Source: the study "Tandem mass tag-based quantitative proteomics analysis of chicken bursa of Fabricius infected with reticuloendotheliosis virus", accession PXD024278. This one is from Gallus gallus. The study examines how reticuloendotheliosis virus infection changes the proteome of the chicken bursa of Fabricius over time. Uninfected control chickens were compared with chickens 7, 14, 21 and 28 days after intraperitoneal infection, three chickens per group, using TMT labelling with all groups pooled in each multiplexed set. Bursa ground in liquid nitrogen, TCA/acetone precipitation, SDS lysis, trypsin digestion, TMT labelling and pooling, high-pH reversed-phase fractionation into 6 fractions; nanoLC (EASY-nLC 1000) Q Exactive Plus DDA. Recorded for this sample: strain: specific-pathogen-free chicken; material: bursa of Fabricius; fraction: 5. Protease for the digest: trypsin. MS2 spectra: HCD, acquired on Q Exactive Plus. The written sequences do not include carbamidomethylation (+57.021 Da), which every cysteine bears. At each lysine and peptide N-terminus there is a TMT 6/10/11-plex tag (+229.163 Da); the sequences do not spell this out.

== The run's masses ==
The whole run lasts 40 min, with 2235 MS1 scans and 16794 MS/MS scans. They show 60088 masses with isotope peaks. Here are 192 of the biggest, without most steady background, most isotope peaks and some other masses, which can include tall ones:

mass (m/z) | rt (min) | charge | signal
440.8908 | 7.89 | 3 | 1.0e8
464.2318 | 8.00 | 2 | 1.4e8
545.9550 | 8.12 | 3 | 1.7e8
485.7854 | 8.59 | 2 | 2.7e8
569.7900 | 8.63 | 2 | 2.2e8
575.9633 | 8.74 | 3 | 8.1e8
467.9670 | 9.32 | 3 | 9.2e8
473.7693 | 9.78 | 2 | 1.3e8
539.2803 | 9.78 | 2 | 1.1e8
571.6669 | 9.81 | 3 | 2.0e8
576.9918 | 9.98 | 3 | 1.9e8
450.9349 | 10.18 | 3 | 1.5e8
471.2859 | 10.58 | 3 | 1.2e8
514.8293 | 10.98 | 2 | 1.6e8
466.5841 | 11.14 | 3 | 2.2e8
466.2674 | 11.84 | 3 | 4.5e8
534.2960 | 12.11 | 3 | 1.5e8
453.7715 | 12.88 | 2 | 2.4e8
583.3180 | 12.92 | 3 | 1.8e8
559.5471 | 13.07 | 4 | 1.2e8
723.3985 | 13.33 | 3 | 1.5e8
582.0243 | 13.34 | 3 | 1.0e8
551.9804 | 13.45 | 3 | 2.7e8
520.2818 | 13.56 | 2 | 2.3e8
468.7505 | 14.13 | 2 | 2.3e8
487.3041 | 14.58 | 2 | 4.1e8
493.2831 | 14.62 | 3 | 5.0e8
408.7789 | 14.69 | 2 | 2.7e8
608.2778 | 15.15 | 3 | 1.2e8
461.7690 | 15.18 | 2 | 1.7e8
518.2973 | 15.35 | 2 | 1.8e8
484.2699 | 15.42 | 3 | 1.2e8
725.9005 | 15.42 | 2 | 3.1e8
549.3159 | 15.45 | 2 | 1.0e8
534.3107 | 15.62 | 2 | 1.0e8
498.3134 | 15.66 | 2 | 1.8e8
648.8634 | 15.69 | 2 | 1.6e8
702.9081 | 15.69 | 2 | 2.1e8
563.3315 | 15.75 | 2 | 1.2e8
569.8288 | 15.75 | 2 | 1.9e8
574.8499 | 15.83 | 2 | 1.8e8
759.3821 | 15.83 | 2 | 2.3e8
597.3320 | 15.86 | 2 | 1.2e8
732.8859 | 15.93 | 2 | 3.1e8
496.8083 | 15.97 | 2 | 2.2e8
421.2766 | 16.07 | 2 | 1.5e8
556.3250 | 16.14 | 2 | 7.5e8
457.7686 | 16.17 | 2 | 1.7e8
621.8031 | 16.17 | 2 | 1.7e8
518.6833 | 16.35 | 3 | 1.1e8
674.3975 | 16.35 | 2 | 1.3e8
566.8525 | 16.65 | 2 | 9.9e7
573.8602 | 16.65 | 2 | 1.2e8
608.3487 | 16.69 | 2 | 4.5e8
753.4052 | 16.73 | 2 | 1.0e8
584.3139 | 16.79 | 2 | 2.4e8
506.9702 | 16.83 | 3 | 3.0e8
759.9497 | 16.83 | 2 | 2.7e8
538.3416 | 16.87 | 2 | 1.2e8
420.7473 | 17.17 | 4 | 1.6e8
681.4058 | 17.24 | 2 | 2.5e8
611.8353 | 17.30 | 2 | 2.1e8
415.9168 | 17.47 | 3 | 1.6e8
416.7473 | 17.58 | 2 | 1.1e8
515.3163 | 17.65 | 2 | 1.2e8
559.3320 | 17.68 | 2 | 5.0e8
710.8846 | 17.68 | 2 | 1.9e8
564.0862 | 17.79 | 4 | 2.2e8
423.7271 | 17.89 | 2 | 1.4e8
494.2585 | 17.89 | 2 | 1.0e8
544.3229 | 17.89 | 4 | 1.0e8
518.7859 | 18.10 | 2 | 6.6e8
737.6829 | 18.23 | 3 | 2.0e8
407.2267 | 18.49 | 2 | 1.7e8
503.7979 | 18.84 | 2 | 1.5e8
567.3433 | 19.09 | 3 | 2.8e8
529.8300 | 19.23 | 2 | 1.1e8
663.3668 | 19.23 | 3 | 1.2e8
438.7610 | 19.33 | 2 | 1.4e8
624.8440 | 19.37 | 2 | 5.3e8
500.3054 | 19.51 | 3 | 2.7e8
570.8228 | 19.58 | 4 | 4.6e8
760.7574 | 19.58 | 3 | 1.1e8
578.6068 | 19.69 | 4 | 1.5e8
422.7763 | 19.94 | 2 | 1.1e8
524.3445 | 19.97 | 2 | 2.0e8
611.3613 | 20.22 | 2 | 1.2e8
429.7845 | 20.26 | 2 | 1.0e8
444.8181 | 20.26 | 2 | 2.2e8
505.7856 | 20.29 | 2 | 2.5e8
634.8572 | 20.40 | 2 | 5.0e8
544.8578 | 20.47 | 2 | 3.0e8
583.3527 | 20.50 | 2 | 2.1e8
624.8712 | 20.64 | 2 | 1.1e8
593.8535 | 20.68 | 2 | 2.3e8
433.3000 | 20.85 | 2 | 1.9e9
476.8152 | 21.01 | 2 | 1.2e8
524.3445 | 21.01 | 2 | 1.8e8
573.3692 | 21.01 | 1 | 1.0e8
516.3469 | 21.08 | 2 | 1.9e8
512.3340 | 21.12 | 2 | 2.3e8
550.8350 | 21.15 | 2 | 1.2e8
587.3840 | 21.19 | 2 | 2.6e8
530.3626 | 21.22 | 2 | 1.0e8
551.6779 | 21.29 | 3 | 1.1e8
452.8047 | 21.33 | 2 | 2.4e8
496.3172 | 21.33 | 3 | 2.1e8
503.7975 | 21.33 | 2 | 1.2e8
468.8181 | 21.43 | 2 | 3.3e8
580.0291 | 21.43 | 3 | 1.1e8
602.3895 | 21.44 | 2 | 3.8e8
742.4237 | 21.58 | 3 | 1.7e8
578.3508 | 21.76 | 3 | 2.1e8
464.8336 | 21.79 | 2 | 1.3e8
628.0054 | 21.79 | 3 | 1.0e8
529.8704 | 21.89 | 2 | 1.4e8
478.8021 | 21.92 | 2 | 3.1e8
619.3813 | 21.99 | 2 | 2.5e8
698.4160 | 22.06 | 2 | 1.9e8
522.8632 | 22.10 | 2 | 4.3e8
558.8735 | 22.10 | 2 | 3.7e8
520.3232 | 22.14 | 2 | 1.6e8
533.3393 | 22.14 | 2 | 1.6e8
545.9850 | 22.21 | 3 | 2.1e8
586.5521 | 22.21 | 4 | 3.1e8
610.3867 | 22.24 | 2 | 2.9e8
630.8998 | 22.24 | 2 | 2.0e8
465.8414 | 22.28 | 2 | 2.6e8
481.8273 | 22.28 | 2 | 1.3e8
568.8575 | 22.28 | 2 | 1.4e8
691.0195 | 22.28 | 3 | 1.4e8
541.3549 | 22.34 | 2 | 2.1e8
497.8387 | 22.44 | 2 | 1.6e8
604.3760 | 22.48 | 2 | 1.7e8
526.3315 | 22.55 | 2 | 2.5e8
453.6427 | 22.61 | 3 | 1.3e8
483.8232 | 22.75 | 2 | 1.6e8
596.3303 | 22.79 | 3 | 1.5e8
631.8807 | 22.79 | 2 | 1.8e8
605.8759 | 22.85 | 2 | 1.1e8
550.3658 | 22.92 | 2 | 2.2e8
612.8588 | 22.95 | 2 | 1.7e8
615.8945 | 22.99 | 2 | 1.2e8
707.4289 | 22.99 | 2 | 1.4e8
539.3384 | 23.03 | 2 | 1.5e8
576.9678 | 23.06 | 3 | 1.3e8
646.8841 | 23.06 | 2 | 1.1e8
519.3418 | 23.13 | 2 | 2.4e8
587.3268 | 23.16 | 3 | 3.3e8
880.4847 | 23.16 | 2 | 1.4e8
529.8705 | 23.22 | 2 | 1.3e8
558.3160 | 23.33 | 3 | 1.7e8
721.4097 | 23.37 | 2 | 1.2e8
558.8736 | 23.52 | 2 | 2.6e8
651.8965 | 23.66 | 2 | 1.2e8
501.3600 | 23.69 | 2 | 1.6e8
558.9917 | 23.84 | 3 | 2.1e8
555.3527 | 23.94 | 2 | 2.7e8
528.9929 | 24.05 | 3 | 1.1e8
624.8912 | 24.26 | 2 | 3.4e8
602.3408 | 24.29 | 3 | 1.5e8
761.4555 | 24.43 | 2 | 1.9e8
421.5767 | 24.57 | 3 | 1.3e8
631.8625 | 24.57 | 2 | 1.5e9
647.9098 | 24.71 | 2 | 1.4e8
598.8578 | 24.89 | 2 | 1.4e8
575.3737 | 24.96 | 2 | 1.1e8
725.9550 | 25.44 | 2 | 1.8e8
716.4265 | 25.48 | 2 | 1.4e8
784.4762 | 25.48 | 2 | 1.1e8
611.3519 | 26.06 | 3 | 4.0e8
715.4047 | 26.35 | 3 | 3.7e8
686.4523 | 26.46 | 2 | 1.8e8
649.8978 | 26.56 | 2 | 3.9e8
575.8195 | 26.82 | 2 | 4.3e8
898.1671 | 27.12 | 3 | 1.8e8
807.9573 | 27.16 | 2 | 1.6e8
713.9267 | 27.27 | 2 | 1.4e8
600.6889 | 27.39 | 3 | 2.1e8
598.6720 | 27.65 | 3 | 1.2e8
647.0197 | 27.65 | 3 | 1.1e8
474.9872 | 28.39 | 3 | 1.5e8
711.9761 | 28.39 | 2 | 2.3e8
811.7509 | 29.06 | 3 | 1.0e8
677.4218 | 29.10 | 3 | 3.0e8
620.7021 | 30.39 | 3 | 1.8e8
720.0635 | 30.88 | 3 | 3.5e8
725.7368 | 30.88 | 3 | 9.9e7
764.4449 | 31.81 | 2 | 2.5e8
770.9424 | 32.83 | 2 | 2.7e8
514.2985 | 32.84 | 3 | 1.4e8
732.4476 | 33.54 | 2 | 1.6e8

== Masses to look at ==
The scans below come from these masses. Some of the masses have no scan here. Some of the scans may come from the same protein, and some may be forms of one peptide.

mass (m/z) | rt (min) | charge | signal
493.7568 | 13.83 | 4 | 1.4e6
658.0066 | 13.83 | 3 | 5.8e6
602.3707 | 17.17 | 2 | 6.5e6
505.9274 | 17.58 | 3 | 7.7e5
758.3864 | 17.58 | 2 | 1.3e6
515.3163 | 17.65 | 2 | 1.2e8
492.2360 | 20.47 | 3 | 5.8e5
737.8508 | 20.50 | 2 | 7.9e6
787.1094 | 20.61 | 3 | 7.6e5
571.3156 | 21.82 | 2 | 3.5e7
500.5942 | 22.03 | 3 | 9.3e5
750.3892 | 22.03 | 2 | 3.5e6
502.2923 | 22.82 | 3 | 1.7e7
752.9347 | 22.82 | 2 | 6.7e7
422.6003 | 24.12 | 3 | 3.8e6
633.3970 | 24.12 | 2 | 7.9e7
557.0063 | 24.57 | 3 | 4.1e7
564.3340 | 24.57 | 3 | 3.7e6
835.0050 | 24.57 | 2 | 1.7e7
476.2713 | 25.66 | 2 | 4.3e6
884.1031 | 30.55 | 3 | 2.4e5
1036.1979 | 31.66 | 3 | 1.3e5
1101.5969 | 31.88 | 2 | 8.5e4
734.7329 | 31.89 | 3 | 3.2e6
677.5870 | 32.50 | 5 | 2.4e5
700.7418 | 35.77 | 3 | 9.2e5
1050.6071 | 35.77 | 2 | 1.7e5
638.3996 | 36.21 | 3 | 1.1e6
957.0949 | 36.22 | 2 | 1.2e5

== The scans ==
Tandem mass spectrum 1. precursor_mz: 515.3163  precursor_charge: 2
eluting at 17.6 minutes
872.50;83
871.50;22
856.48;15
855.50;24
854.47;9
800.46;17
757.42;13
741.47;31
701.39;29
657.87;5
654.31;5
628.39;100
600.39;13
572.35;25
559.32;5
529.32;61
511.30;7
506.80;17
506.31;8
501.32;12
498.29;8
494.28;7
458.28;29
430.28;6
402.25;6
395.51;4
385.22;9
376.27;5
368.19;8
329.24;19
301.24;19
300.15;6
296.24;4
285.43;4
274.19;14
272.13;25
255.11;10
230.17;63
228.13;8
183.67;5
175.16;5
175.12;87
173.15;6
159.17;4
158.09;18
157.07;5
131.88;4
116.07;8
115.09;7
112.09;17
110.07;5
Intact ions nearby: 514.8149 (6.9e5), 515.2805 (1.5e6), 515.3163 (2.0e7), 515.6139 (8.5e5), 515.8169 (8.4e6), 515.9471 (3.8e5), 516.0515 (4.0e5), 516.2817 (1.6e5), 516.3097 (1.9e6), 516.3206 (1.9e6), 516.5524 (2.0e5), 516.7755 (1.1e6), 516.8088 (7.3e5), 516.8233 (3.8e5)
Ranked matches:
* VEAVLNR - 99%
Protein: Collagen alpha-3(VI) chain (COL6A3, P15989)
Annotated peaks:
112.09,immonium R-NH3
158.09,y1-NH3
175.12,y1
228.13,internal LN
230.17,tag ion
272.13,y2-NH3
300.15,internal EAV
301.24,a1
329.24,b1
385.22,y3-NH3
402.25,y3
430.28,a2
458.28,b2
501.32,y4
506.31,prec-H2O²⁺
506.80,prec-NH3²⁺
529.32,b3
572.35,y5
600.39,a4
628.39,b4
701.39,y6
741.47,b5

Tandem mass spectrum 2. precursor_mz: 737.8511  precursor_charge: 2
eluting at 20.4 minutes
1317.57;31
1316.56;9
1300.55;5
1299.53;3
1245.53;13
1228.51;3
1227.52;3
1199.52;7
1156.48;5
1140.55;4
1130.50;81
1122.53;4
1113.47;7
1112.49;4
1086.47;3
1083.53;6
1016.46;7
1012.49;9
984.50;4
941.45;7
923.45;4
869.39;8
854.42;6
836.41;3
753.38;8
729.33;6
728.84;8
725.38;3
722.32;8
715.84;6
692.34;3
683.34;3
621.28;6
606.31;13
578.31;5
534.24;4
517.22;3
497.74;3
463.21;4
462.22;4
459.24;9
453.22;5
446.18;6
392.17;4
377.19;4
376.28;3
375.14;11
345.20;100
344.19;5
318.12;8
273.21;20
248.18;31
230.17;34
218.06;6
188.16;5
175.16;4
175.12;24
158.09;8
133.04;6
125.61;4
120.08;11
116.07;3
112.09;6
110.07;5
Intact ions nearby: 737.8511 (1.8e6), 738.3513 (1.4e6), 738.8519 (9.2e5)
Ranked matches:
* N[Deamidated]NFFTSAAGCR - 99%
Protein: Collagen alpha-3(VI) chain (COL6A3, P15989)
Annotated peaks:
112.09,immonium R-NH3
120.08,immonium F
133.04,immonium C(cam)
158.09,y1-NH3
175.12,y1
218.06,internal GC
230.17,tag ion
318.12,y2-NH3
345.20,b1
375.14,y3-NH3
392.17,y3
446.18,y4-NH3
459.24,b2
463.21,y4
517.22,y5-NH3
534.24,y5
578.31,a3
606.31,b3
621.28,y6
722.32,y7
725.38,a4
728.84,prec-H2O²⁺
729.33,prec-NH3²⁺
753.38,b4
836.41,b5-H2O
854.42,b5
869.39,y8
923.45,b6-H2O
941.45,b6
984.50,a7
1012.49,b7
1016.46,y9
1083.53,b8
1112.49,y10-H2O
1113.47,y10-NH3
1122.53,b9-H2O
1130.50,y10
1140.55,b9

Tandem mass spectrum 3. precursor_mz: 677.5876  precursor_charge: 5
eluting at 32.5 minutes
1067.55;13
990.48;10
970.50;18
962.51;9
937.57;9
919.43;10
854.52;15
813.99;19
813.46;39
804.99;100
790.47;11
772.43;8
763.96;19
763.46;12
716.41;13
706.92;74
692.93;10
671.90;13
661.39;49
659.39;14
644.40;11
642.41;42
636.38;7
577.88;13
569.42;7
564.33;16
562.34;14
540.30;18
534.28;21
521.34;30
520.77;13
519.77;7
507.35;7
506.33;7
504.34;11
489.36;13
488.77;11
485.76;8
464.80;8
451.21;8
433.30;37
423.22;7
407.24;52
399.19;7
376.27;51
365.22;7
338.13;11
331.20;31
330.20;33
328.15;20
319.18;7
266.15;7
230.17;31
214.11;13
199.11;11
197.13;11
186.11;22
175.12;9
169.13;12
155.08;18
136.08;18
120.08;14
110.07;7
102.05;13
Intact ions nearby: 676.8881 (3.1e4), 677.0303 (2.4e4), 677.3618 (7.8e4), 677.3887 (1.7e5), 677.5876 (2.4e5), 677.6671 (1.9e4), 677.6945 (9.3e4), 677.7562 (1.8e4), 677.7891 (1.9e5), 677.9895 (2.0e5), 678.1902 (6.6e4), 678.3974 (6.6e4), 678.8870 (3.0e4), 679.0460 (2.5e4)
Ranked matches:
* KVQNILEELTVPTTEGPVYPGPEGK at M+1 - 99%
Protein: Collagen alpha-3(VI) chain (COL6A3, P15989)
Annotated peaks:
102.05,immonium E
136.08,immonium Y
155.08,internal GP
169.13,internal VP-CO
197.13,internal VP
199.11,internal PT
230.17,tag ion
330.20,y4²⁺
376.27,y1
407.24,y6²⁺
433.30,y2
464.80,b4²⁺
488.77,y7²⁺
521.34,b5²⁺
562.34,y3
577.88,b6²⁺
642.41,b7²⁺
659.39,y4
706.92,b8²⁺
716.41,y5
763.46,b9²⁺
763.96,b9²⁺+i
804.99,b10-H2O²⁺
813.46,y6
813.99,b10²⁺
854.52,b11-H2O²⁺

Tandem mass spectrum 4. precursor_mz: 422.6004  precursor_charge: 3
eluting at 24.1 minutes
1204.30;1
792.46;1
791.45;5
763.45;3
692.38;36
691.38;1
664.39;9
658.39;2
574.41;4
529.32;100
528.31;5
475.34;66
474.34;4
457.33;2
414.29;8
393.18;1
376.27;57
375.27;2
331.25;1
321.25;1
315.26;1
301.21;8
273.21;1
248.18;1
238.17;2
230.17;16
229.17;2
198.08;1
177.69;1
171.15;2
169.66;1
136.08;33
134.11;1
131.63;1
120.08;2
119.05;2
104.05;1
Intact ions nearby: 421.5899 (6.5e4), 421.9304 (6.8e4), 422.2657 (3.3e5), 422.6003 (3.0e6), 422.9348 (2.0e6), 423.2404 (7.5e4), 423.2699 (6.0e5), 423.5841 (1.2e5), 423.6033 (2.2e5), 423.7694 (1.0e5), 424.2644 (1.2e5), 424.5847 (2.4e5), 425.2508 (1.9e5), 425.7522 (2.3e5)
Ranked matches:
* ALDYVVK - 99%
Protein: Collagen alpha-3(VI) chain (COL6A3, P15989)
Annotated peaks:
136.08,immonium Y
230.17,tag ion
238.17,y2²⁺
273.21,a1
301.21,b1
376.27,y1
414.29,b2
457.33,y2-H2O
475.34,y2
529.32,b3
574.41,y3
664.39,a4
692.38,b4
791.45,b5

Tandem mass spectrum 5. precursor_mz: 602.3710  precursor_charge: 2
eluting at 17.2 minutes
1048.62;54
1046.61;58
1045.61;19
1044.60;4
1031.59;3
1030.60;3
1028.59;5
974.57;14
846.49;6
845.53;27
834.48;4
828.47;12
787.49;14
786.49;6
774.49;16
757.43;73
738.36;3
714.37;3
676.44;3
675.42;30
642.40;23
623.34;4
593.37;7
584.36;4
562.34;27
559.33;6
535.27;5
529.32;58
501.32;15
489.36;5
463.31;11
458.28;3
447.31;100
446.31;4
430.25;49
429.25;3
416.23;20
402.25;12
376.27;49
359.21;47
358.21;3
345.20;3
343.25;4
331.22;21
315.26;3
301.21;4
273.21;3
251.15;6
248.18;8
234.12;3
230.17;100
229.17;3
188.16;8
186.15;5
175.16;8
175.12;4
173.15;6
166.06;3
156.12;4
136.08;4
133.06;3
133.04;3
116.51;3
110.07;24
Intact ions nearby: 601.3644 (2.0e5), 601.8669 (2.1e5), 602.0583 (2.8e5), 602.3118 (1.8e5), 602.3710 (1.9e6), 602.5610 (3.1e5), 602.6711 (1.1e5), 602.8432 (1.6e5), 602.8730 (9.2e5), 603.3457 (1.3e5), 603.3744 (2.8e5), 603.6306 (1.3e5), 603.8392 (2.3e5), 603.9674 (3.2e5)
Ranked matches:
* EAVIDAK - 95%
Protein: Collagen alpha-3(VI) chain (COL6A3, P15989)
Annotated peaks:
230.17,tag ion
331.22,a1
359.21,b1
376.27,y1
402.25,a2
430.25,b2
447.31,y2
501.32,a3
529.32,b3
562.34,y3
593.37,prec-H2O²⁺
642.40,b4
675.42,y4
757.43,b5
774.49,y5
828.47,b6
845.53,y6

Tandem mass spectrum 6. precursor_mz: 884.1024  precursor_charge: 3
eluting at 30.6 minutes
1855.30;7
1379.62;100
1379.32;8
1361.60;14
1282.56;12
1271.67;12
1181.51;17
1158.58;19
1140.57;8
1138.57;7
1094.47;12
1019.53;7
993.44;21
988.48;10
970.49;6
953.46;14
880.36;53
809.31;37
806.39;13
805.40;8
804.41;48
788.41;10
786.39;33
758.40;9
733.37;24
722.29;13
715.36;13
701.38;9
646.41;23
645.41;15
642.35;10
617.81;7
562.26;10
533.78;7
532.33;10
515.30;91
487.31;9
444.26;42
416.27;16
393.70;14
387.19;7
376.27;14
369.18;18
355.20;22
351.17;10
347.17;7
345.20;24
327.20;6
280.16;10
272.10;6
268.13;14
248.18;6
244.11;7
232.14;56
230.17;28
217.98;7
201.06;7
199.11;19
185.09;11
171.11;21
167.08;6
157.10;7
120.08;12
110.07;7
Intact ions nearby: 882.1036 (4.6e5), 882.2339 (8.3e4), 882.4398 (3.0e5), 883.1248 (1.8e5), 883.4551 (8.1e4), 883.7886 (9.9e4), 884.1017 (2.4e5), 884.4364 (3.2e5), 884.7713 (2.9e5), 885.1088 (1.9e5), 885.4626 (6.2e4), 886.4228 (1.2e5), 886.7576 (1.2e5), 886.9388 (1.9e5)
Ranked matches: unidentified

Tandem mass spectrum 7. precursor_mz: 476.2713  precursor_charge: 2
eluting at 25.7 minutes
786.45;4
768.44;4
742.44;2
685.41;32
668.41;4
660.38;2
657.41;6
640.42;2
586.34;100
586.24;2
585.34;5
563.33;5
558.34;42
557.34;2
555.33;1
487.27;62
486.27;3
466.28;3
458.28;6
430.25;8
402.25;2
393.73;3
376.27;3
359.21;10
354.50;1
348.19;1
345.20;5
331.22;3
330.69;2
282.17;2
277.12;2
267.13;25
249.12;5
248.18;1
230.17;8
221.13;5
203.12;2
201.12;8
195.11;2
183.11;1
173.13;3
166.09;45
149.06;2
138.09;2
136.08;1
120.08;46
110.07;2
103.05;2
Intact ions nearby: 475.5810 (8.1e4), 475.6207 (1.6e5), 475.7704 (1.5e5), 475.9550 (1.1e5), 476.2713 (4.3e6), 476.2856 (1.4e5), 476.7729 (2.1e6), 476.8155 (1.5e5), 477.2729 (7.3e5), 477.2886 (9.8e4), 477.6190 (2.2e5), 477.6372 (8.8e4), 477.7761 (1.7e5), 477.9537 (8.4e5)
Ranked matches:
* EAGVVTF - 99%
Protein: Collagen alpha-3(VI) chain (COL6A3, P15989)
Annotated peaks:
120.08,immonium F
166.09,y1
173.13,internal VT-CO
183.11,internal VT-H2O
201.12,internal VT
230.17,tag ion
249.12,y2-H2O
267.13,y2
331.22,a1
348.19,y3-H2O
359.21,b1
402.25,a2
430.25,b2
487.27,b3
558.34,a4
586.34,b4
657.41,a5
685.41,b5
768.44,b6-H2O
786.45,b6

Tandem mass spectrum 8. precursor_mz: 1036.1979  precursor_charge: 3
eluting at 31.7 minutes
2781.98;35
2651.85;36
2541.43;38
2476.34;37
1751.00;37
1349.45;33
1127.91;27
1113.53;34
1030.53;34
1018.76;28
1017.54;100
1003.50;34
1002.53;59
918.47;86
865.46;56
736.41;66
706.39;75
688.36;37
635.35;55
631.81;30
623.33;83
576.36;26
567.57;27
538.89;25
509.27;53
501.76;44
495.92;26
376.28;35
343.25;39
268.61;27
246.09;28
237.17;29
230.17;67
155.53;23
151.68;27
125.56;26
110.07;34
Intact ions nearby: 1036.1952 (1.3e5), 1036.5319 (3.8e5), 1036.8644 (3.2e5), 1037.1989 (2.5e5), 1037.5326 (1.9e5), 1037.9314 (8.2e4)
Ranked matches:
* IYEAPDVMNLSQWSLQHEISCK - 90%
Protein: SEH1 like nucleoporin (SEH1L, A0A8V0X4F6)
Annotated peaks:
110.07,immonium H
230.17,tag ion
246.09,internal MN
343.25,b1
376.28,y1
501.76,y6²⁺
623.33,y3
635.35,b3
706.39,b4
736.41,y4
865.46,y5
918.47,b6
1002.53,y6
1017.54,b7
1030.53,prec-NH3³⁺

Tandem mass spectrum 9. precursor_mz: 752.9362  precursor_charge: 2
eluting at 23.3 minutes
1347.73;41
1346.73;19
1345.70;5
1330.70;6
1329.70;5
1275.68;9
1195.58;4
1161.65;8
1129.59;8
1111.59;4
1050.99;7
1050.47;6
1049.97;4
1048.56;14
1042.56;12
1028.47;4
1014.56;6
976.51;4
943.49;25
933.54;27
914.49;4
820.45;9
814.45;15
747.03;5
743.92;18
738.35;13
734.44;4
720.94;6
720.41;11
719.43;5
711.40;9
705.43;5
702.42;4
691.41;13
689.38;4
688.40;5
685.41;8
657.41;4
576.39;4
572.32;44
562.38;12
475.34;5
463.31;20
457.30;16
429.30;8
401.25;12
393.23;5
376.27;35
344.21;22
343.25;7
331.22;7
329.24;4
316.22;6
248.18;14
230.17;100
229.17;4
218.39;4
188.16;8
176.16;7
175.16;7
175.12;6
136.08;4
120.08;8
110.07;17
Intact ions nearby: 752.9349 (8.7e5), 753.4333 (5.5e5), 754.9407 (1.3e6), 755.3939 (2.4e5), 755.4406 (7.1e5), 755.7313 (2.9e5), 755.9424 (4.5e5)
Ranked matches:
* NIDLEEVSK - 99%
Protein: Collagen alpha-3(VI) chain (COL6A3, P15989)
Annotated peaks:
230.17,tag ion
316.22,a1
344.21,b1
376.27,y1
429.30,a2
457.30,b2
463.31,y2
562.38,y3
572.32,b3
657.41,a4
685.41,b4
691.41,y4
743.92,prec-H2O²⁺
814.45,b5
820.45,y5
933.54,y6
943.49,b6
1014.56,a7
1042.56,b7
1048.56,y7
1111.59,b8-H2O
1129.59,b8
1161.65,y8

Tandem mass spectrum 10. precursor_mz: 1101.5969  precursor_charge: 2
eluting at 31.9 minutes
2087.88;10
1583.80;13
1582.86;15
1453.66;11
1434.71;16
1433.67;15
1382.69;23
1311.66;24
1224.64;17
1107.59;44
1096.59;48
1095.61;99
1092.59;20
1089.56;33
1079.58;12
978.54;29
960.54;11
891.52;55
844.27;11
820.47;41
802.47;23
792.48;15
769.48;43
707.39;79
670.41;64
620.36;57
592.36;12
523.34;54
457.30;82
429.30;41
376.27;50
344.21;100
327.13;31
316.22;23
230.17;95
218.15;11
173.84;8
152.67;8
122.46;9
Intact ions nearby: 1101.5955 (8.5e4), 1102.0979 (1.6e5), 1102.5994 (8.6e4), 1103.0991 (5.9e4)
Ranked matches:
* NIYSLASEPNDVFFK - 99%
Protein: Collagen alpha-3(VI) chain (COL6A3, P15989)
Annotated peaks:
230.17,tag ion
316.22,a1
327.13,internal PND
344.21,b1
376.27,y1
429.30,a2
457.30,b2
523.34,y2
592.36,a3
620.36,b3
670.41,y3
707.39,b4
769.48,y4
792.48,a5
802.47,b5-H2O
820.47,b5
891.52,b6
960.54,b7-H2O
978.54,b7
1089.56,b8-H2O
1092.59,prec-H2O²⁺
1095.61,y7
1107.59,b8
1224.64,y8
1311.66,y9
1382.69,y10
1582.86,y12

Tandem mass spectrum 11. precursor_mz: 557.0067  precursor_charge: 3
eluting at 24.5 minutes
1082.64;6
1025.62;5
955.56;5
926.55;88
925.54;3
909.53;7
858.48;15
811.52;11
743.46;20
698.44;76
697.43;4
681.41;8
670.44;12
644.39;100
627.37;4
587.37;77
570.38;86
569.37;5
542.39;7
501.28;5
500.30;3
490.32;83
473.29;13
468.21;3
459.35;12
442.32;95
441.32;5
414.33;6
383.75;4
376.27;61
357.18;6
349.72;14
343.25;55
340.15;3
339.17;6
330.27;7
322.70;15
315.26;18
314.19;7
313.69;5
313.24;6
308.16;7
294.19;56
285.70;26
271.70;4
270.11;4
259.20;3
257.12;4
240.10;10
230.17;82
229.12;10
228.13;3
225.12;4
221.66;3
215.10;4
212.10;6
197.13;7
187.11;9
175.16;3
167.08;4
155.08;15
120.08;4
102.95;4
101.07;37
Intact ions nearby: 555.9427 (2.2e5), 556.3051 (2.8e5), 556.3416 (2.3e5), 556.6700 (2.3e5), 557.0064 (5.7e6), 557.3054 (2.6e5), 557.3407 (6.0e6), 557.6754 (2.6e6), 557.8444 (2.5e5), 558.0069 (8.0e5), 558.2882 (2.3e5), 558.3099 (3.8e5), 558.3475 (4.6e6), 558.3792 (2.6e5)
Ranked matches:
* IVQQLDVGPNK - 99%
Protein: Collagen alpha-3(VI) chain (COL6A3, P15989)
Annotated peaks:
101.07,immonium Q
155.08,internal GP
187.11,internal DV-CO
212.10,internal PN
215.10,internal DV
228.13,internal VQ
229.12,internal LD
230.17,tag ion
257.12,internal QQ
294.19,y3²⁺
314.19,y4-NH3²⁺
315.26,a1
322.70,y4²⁺
343.25,b1
357.18,internal QLD
376.27,y1
414.33,a2
442.32,b2
473.29,y2-NH3
490.32,y2
542.39,a3
570.38,b3
587.37,y3
627.37,y4-NH3
644.39,y4
670.44,a4
681.41,b4-NH3
698.44,b4
743.46,y5
811.52,b5
858.48,y6
909.53,b6-NH3
926.55,b6
1025.62,b7
1082.64,b8

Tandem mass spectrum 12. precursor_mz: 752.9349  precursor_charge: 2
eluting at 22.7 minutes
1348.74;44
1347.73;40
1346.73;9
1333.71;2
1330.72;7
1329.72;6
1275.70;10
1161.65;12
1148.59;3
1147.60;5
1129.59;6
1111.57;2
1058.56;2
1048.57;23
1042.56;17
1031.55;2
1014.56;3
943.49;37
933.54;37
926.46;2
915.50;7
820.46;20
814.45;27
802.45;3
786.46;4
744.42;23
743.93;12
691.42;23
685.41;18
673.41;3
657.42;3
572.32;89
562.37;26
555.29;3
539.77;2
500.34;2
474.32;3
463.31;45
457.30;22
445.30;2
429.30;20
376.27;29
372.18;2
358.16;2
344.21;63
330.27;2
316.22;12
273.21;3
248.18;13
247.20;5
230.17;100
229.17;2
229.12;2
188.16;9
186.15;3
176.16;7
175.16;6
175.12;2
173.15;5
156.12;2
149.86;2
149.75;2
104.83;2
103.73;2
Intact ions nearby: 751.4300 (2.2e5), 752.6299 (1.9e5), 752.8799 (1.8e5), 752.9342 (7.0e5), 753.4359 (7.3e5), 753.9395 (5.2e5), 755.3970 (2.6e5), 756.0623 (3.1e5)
The same precursor as scan 9. The peaks in common include scan 9's y1, y2, y3, y4, y5, y6, y7 and y8.
Ranked matches:
* NIDLEEVSK - 99%
Protein: Collagen alpha-3(VI) chain (COL6A3, P15989)
Annotated peaks:
229.12,internal ID
230.17,tag ion
316.22,a1
344.21,b1
358.16,internal DLE
372.18,internal LEE
376.27,y1
429.30,a2
445.30,y2-H2O
457.30,b2
463.31,y2
555.29,b3-NH3
562.37,y3
572.32,b3
657.42,a4
673.41,y4-H2O
685.41,b4
691.42,y4
743.93,prec-H2O²⁺
744.42,prec-NH3²⁺
786.46,a5
802.45,y5-H2O
814.45,b5
820.46,y5
915.50,a6
926.46,b6-NH3
933.54,y6
943.49,b6
1014.56,a7
1031.55,y7-NH3
1042.56,b7
1048.57,y7
1111.57,b8-H2O
1129.59,b8
1161.65,y8

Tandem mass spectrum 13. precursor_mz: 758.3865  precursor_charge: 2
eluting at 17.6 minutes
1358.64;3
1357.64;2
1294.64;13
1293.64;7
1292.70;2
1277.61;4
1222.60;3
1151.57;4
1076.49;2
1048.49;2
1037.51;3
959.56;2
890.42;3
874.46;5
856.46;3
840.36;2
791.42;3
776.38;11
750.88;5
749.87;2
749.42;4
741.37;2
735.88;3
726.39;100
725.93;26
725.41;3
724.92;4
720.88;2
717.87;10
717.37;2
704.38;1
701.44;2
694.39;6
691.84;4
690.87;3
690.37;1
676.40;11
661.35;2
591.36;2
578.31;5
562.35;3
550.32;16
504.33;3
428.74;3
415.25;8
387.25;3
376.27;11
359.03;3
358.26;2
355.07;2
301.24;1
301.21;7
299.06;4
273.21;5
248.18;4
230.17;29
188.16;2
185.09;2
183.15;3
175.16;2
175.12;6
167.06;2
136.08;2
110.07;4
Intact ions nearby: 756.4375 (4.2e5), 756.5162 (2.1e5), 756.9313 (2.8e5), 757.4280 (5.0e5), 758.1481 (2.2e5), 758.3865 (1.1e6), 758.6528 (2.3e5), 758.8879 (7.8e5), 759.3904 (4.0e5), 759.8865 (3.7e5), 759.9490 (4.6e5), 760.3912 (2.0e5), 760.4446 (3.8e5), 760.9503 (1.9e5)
Ranked matches:
* ANYM[Oxidation]DNWK - 99%
Protein: SEH1 like nucleoporin (SEH1L, A0A8V0X4F6)
Annotated peaks:
136.08,immonium Y
230.17,tag ion
273.21,a1
301.21,b1
358.26,y1-H2O
376.27,y1
387.25,a2
415.25,b2
550.32,a3
562.35,y2
578.31,b3
661.35,b4-CH4SO
676.40,y3
726.39,prec-CH4SO²⁺
749.87,prec-NH3²⁺
776.38,b5-CH4SO
791.42,y4
874.46,y5-CH4SO
890.42,b6-CH4SO
1076.49,b7-CH4SO
1151.57,y7-CH4SO

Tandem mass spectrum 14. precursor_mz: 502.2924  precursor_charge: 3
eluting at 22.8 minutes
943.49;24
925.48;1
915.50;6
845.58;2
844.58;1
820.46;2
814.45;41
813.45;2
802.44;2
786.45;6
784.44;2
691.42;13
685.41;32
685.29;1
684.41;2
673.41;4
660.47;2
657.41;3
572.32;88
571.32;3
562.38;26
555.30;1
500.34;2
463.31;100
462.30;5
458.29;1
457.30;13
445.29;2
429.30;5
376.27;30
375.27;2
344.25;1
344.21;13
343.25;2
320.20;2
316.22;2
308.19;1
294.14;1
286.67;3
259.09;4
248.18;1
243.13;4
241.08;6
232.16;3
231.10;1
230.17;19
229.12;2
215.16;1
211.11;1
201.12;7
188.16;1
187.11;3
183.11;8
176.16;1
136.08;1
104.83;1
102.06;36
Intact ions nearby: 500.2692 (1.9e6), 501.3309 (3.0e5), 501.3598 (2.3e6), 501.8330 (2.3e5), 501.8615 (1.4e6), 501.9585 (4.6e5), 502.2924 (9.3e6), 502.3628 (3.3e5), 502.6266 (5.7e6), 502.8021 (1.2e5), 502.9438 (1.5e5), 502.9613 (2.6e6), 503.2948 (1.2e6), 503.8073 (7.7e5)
Same neutral mass as scan 12, in a different charge state and at about the same time. The peaks in common include scan 12's b4, b5, b6, y1, y2, y3, y4 and y5.
Ranked matches:
* NIDLEEVSK - 99%
Protein: Collagen alpha-3(VI) chain (COL6A3, P15989)
Annotated peaks:
102.06,immonium E
187.11,internal VS
201.12,internal ID-CO
229.12,internal ID
230.17,tag ion
231.10,internal EE-CO
232.16,y2²⁺
241.08,internal EE-H2O
243.13,internal LE
259.09,internal EE
316.22,a1
344.21,b1
376.27,y1
429.30,a2
445.29,y2-H2O
457.30,b2
463.31,y2
555.30,b3-NH3
562.38,y3
572.32,b3
657.41,a4
673.41,y4-H2O
685.41,b4
691.42,y4
786.45,a5
802.44,y5-H2O
814.45,b5
820.46,y5
915.50,a6
925.48,b6-H2O
943.49,b6

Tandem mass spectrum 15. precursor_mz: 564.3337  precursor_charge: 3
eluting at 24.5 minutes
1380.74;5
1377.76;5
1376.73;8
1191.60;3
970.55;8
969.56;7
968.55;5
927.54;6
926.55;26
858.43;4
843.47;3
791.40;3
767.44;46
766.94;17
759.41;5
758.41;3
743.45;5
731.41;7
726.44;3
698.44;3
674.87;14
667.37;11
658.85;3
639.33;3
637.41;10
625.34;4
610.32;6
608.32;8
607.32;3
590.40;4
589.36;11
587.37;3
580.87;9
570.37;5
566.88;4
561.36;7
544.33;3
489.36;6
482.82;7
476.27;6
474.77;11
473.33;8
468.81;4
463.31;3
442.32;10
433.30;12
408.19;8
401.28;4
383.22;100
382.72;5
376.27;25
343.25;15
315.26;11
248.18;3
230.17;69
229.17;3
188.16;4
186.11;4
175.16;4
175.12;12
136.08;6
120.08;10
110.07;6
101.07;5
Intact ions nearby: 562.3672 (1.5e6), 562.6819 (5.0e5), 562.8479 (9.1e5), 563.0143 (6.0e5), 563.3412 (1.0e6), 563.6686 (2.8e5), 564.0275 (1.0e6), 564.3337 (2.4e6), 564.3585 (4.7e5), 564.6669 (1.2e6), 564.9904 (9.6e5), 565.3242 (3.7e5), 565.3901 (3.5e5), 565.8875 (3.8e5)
Ranked matches: no reliable match

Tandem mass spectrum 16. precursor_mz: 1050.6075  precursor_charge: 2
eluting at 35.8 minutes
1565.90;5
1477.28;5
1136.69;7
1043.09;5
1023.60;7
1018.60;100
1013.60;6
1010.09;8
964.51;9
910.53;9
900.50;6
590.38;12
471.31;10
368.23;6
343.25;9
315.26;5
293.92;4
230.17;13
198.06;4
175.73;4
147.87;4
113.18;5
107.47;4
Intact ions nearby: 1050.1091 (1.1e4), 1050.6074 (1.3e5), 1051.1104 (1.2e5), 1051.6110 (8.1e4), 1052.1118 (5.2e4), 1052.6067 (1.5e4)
Ranked matches:
* LQFM[Oxidation]QAILPEVLSPIR - 90%
Protein: Collagen alpha-3(VI) chain (COL6A3, P15989)
Annotated peaks:
230.17,tag ion
315.26,a1
343.25,b1
368.23,y3-NH3
471.31,b2
590.38,a3
910.53,y8
964.51,b6
1013.60,b7-CH4SO
1018.60,prec-CH4SO²⁺
1023.60,y9
1136.69,y10
1565.90,y14-CH4SO

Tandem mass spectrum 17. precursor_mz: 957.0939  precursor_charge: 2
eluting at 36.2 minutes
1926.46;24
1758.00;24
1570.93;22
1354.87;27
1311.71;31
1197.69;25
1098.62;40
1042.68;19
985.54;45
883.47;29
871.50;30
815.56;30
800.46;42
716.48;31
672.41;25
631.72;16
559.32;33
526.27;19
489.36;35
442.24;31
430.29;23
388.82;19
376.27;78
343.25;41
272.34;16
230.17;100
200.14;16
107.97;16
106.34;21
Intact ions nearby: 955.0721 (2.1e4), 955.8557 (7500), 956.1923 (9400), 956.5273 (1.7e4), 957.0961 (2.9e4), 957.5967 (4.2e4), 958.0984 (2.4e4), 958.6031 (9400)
Ranked matches:
* ISELQANIVNLLK - 99%
Protein: Collagen alpha-3(VI) chain (COL6A3, P15989)
Annotated peaks:
230.17,tag ion
343.25,b1
376.27,y1
430.29,b2
489.36,y2
559.32,b3
672.41,b4
716.48,y4
800.46,b5
815.56,y5
871.50,b6
985.54,b7
1042.68,y7
1098.62,b8
1197.69,b9
1354.87,y10
1570.93,y12

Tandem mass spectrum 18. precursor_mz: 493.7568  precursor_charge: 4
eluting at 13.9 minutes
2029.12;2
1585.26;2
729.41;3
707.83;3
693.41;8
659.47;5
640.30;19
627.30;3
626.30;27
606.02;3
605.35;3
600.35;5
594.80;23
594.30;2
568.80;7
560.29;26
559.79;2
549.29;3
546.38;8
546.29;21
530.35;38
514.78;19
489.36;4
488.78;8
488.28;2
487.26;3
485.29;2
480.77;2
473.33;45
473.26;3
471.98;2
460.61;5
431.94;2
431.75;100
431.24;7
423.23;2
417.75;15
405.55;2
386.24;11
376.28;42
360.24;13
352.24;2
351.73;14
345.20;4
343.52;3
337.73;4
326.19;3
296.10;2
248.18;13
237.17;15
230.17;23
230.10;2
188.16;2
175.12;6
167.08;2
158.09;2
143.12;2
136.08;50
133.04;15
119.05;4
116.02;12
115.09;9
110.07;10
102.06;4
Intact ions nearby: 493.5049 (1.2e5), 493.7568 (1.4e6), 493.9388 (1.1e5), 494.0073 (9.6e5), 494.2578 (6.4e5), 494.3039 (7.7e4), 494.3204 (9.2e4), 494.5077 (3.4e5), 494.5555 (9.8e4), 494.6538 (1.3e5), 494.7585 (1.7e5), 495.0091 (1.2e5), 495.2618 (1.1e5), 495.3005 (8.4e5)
Ranked matches:
* DKCPCCYGPK - 99%
Protein: Collagen alpha-3(VI) chain (COL6A3, P15989)
Annotated peaks:
133.04,immonium C(cam)
136.08,immonium Y
230.17,tag ion
237.17,y2²⁺
345.20,b1
351.73,b2²⁺
376.28,y1
423.23,b3-NH3²⁺
431.75,b3²⁺
473.33,y2
530.35,y3
560.29,b5²⁺
640.30,b6²⁺
693.41,y4

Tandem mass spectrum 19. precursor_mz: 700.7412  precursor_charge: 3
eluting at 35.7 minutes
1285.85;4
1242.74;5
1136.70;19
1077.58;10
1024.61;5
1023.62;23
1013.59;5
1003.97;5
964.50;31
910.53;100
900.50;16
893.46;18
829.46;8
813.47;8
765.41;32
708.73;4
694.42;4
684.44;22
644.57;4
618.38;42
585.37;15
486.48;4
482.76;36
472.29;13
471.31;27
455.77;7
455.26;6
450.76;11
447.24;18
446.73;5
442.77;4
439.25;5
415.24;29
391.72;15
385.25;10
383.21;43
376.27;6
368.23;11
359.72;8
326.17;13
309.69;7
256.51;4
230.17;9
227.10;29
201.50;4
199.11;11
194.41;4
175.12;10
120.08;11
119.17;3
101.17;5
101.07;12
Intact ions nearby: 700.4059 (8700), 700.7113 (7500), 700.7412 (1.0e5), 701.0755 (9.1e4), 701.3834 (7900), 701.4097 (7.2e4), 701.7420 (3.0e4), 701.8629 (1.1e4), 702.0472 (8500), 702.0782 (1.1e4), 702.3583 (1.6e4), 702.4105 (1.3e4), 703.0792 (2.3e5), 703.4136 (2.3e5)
The same neutral mass as scan 16, in a different charge state and at about the same time. Recurring here: that scan's b2, b6, y8, y9 and y10.
Ranked matches:
* LQFM[Oxidation]QAILPEVLSPIR - 99%
Protein: Collagen alpha-3(VI) chain (COL6A3, P15989)
Annotated peaks:
101.07,immonium Q
120.08,immonium F
175.12,y1
199.11,internal PE-CO
227.10,internal PE
230.17,tag ion
326.17,internal PEV
368.23,y3-NH3
385.25,y3
439.25,internal LPEV
455.26,y4-NH3
455.77,y8²⁺
471.31,b2
472.29,y4
585.37,y5
618.38,b3
684.44,y6
765.41,b4
813.47,y7
893.46,b5
900.50,b6-CH4SO
910.53,y8
964.50,b6
1013.59,b7-CH4SO
1023.62,y9
1077.58,b7
1136.70,y10

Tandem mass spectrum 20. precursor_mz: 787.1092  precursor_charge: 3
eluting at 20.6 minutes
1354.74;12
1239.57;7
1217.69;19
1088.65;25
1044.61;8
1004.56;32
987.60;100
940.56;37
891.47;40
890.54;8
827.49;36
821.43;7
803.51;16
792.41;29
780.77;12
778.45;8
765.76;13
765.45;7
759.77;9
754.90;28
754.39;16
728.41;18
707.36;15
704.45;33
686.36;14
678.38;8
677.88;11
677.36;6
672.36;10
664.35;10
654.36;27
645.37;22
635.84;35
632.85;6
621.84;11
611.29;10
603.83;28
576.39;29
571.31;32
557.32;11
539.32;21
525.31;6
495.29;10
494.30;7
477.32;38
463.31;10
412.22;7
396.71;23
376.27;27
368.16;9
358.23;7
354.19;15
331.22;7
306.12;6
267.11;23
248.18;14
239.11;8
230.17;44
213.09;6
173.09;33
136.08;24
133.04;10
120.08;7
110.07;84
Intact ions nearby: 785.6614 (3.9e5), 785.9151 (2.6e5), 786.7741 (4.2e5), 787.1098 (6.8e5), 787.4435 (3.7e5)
Ranked matches:
* TLSGGM[Oxidation]VIHETPSVQVTK at M+1 - 99%
Protein: Collagen alpha-3(VI) chain (COL6A3, P15989)
Annotated peaks:
110.07,immonium H
230.17,tag ion
239.11,internal HE-CO
267.11,internal HE
331.22,b1
368.16,internal HET
376.27,y1
412.22,internal PSVQ
477.32,y2
494.30,y7²⁺
571.31,b9²⁺
576.39,y3
635.84,b10²⁺
645.37,b5
677.36,b11-H2O²⁺
677.88,y10²⁺
686.36,b11²⁺
704.45,y4
728.41,b6-CH4SO
780.77,prec-H2O³⁺
792.41,b6
803.51,y5
827.49,b7-CH4SO
891.47,b7
940.56,b8-CH4SO
987.60,y7
1004.56,b8
1088.65,y8
1217.69,y9
1354.74,y10

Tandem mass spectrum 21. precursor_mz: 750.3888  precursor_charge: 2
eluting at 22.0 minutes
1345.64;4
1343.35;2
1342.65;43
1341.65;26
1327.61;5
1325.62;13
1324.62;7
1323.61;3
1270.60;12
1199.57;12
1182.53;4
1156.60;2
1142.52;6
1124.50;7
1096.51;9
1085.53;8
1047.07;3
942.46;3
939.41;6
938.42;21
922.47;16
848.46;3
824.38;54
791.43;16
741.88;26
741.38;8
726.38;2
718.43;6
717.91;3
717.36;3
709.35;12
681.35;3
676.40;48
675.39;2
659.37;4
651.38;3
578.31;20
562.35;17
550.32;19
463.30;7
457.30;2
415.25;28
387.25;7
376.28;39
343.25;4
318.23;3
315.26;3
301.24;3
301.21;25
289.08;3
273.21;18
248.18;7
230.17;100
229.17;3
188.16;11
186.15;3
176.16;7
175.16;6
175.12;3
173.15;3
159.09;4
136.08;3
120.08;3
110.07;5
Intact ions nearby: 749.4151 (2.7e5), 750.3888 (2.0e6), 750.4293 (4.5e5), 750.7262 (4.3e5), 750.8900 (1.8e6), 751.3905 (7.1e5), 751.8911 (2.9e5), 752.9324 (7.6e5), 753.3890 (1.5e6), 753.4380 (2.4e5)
Relative to scan 13, the neutral mass is about 16.00 Da lighter. Shared peaks include scan 13's b1, b2, b3, y1, y2, y3 and y4.
Ranked matches:
* ANYMDNWK - 99%
Protein: SEH1 like nucleoporin (SEH1L, A0A8V0X4F6)
Annotated peaks:
136.08,immonium Y
159.09,immonium W
230.17,tag ion
273.21,a1
301.21,b1
376.28,y1
387.25,a2
415.25,b2
550.32,a3
562.35,y2
578.31,b3
659.37,y3-NH3
676.40,y3
709.35,b4
741.38,prec-H2O²⁺
741.88,prec-NH3²⁺
791.43,y4
824.38,b5
922.47,y5
938.42,b6
1085.53,y6
1096.51,a7
1124.50,b7
1182.53,y7-NH3
1199.57,y7

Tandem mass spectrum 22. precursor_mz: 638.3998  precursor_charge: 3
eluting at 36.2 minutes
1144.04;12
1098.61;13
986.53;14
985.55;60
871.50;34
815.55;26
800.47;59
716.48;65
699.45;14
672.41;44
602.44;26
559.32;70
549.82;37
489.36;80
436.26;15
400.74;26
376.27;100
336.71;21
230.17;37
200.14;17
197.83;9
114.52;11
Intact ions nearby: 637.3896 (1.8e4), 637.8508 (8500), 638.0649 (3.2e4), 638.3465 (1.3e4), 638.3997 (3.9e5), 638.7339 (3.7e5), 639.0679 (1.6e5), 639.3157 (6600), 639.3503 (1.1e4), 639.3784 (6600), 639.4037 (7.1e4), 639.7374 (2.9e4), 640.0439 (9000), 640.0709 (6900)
Same neutral mass as scan 17, at another charge and at about the same time. Recurring here: that scan's b4, b5, b6, b7, y1, y2, y4 and y5.
Ranked matches:
* ISELQANIVNLLK - 99%
Protein: Collagen alpha-3(VI) chain (COL6A3, P15989)
Annotated peaks:
230.17,tag ion
376.27,y1
489.36,y2
559.32,b3
602.44,y3
672.41,b4
699.45,y4-NH3
716.48,y4
800.47,b5
815.55,y5
871.50,b6
985.55,b7

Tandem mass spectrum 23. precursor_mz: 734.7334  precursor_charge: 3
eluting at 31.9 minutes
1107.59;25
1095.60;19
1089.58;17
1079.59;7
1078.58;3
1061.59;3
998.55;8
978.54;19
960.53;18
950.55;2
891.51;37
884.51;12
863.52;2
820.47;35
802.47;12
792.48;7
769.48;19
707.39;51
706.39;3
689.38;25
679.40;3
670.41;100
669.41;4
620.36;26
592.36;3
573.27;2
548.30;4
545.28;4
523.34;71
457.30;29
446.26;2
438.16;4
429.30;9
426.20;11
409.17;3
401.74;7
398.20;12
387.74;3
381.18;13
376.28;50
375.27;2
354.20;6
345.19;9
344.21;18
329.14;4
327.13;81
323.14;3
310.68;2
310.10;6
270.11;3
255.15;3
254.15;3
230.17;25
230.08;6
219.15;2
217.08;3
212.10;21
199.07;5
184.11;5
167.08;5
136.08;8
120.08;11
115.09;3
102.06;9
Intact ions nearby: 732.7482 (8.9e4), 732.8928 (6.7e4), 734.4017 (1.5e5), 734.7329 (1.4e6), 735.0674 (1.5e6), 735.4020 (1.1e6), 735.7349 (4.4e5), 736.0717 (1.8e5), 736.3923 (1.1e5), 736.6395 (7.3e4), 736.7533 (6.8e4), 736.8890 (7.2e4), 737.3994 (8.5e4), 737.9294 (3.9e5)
The same neutral mass as scan 10, at another charge and at about the same time. Shared peaks include that scan's b6, b7, b8, y1, y2, y3, y4 and y7.
Ranked matches:
* NIYSLASEPNDVFFK - 99%
Protein: Collagen alpha-3(VI) chain (COL6A3, P15989)
Annotated peaks:
102.06,immonium E
120.08,immonium F
136.08,immonium Y
184.11,internal PN-CO
199.07,internal SE-H2O
212.10,internal PN
217.08,internal SE
230.08,internal ND
230.17,tag ion
327.13,internal PND
329.14,internal NDV
344.21,b1
376.28,y1
426.20,internal PNDV
429.30,a2
457.30,b2
523.34,y2
548.30,y7²⁺
573.27,internal PNDVF
592.36,a3
620.36,b3
670.41,y3
679.40,a4
689.38,b4-H2O
707.39,b4
769.48,y4
792.48,a5
802.47,b5-H2O
820.47,b5
863.52,a6
884.51,y5
891.51,b6
950.55,a7
960.53,b7-H2O
978.54,b7
998.55,y6
1078.58,y7-NH3
1079.59,a8
1089.58,b8-H2O
1095.60,y7
1107.59,b8

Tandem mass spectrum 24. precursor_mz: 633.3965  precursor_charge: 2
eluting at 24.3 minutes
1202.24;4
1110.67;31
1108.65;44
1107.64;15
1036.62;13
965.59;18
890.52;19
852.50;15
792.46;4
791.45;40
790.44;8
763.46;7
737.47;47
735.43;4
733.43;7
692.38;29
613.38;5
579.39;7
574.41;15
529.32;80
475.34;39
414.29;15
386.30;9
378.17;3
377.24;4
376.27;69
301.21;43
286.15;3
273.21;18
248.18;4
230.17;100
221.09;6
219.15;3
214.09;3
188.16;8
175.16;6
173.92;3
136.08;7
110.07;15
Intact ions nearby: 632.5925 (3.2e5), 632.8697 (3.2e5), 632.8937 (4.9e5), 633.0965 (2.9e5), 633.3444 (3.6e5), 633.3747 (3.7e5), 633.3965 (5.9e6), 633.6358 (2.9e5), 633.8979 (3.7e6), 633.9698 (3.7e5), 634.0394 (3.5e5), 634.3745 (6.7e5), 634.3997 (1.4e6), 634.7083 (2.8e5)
Same neutral mass as scan 4, at another charge and at about the same time. Recurring here: that scan's b1, b2, b3, b4, b5, y1, y2 and y3.
Ranked matches:
* ALDYVVK - 99%
Protein: Collagen alpha-3(VI) chain (COL6A3, P15989)
Annotated peaks:
136.08,immonium Y
230.17,tag ion
273.21,a1
301.21,b1
376.27,y1
378.17,internal DYV
386.30,a2
414.29,b2
475.34,y2
529.32,b3
574.41,y3
692.38,b4
737.47,y4
763.46,a5
791.45,b5
852.50,y5
890.52,b6
965.59,y6

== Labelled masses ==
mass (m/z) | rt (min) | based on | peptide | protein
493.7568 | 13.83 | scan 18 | DKCPCCYGPK | COL6A3
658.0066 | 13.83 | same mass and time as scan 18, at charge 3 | DKCPCCYGPK | COL6A3
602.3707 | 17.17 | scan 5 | EAVIDAK | COL6A3
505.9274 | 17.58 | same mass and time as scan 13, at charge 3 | ANYM[Oxidation]DNWK | SEH1L
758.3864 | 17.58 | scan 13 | ANYM[Oxidation]DNWK | SEH1L
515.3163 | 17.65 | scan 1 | VEAVLNR | COL6A3
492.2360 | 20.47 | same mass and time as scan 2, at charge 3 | N[Deamidated]NFFTSAAGCR | COL6A3
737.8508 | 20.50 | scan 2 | N[Deamidated]NFFTSAAGCR | COL6A3
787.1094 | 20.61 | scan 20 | TLSGGM[Oxidation]VIHETPSVQVTK at M+1 | COL6A3
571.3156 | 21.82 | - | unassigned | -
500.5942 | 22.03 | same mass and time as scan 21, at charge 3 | ANYMDNWK | SEH1L
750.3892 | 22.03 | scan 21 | ANYMDNWK | SEH1L
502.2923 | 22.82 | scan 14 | NIDLEEVSK | COL6A3
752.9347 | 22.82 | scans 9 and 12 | NIDLEEVSK | COL6A3
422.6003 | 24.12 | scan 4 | ALDYVVK | COL6A3
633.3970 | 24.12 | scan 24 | ALDYVVK | COL6A3
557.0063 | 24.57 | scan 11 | IVQQLDVGPNK | COL6A3
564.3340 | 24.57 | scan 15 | unassigned | -
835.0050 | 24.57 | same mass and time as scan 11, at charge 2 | IVQQLDVGPNK | COL6A3
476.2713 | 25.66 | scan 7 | EAGVVTF | COL6A3
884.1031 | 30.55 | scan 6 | unassigned | -
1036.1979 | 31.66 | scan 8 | IYEAPDVMNLSQWSLQHEISCK | SEH1L
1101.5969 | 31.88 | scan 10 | NIYSLASEPNDVFFK | COL6A3
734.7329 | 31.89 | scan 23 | NIYSLASEPNDVFFK | COL6A3
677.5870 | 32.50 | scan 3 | KVQNILEELTVPTTEGPVYPGPEGK at M+1 | COL6A3
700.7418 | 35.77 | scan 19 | LQFM[Oxidation]QAILPEVLSPIR | COL6A3
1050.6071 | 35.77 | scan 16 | LQFM[Oxidation]QAILPEVLSPIR | COL6A3
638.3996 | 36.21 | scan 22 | ISELQANIVNLLK | COL6A3
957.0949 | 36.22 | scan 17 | ISELQANIVNLLK | COL6A3

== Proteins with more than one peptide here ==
- Scans 1, 2, 3, 4, 5, 7, 9, 10, 11, 12, 14, 16, 17, 18, 19, 20, 22, 23 and 24: 13 peptides of Collagen alpha-3(VI) chain (COL6A3, P15989). These scans cover residues 533-543, 609-642, 970-976, 1007-1019, 1467-1477, 1524-1530, 1613-1637, 1782-1790, 1867-1873, 2390-2399, 2763-2769 and 2788-2802 of its 3137 residues.
- Scans 8, 13 and 21: 2 peptides of SEH1 like nucleoporin (SEH1L, A0A8V0X4F6). These scans cover residues 176-197 and 342-349 of its 395 residues.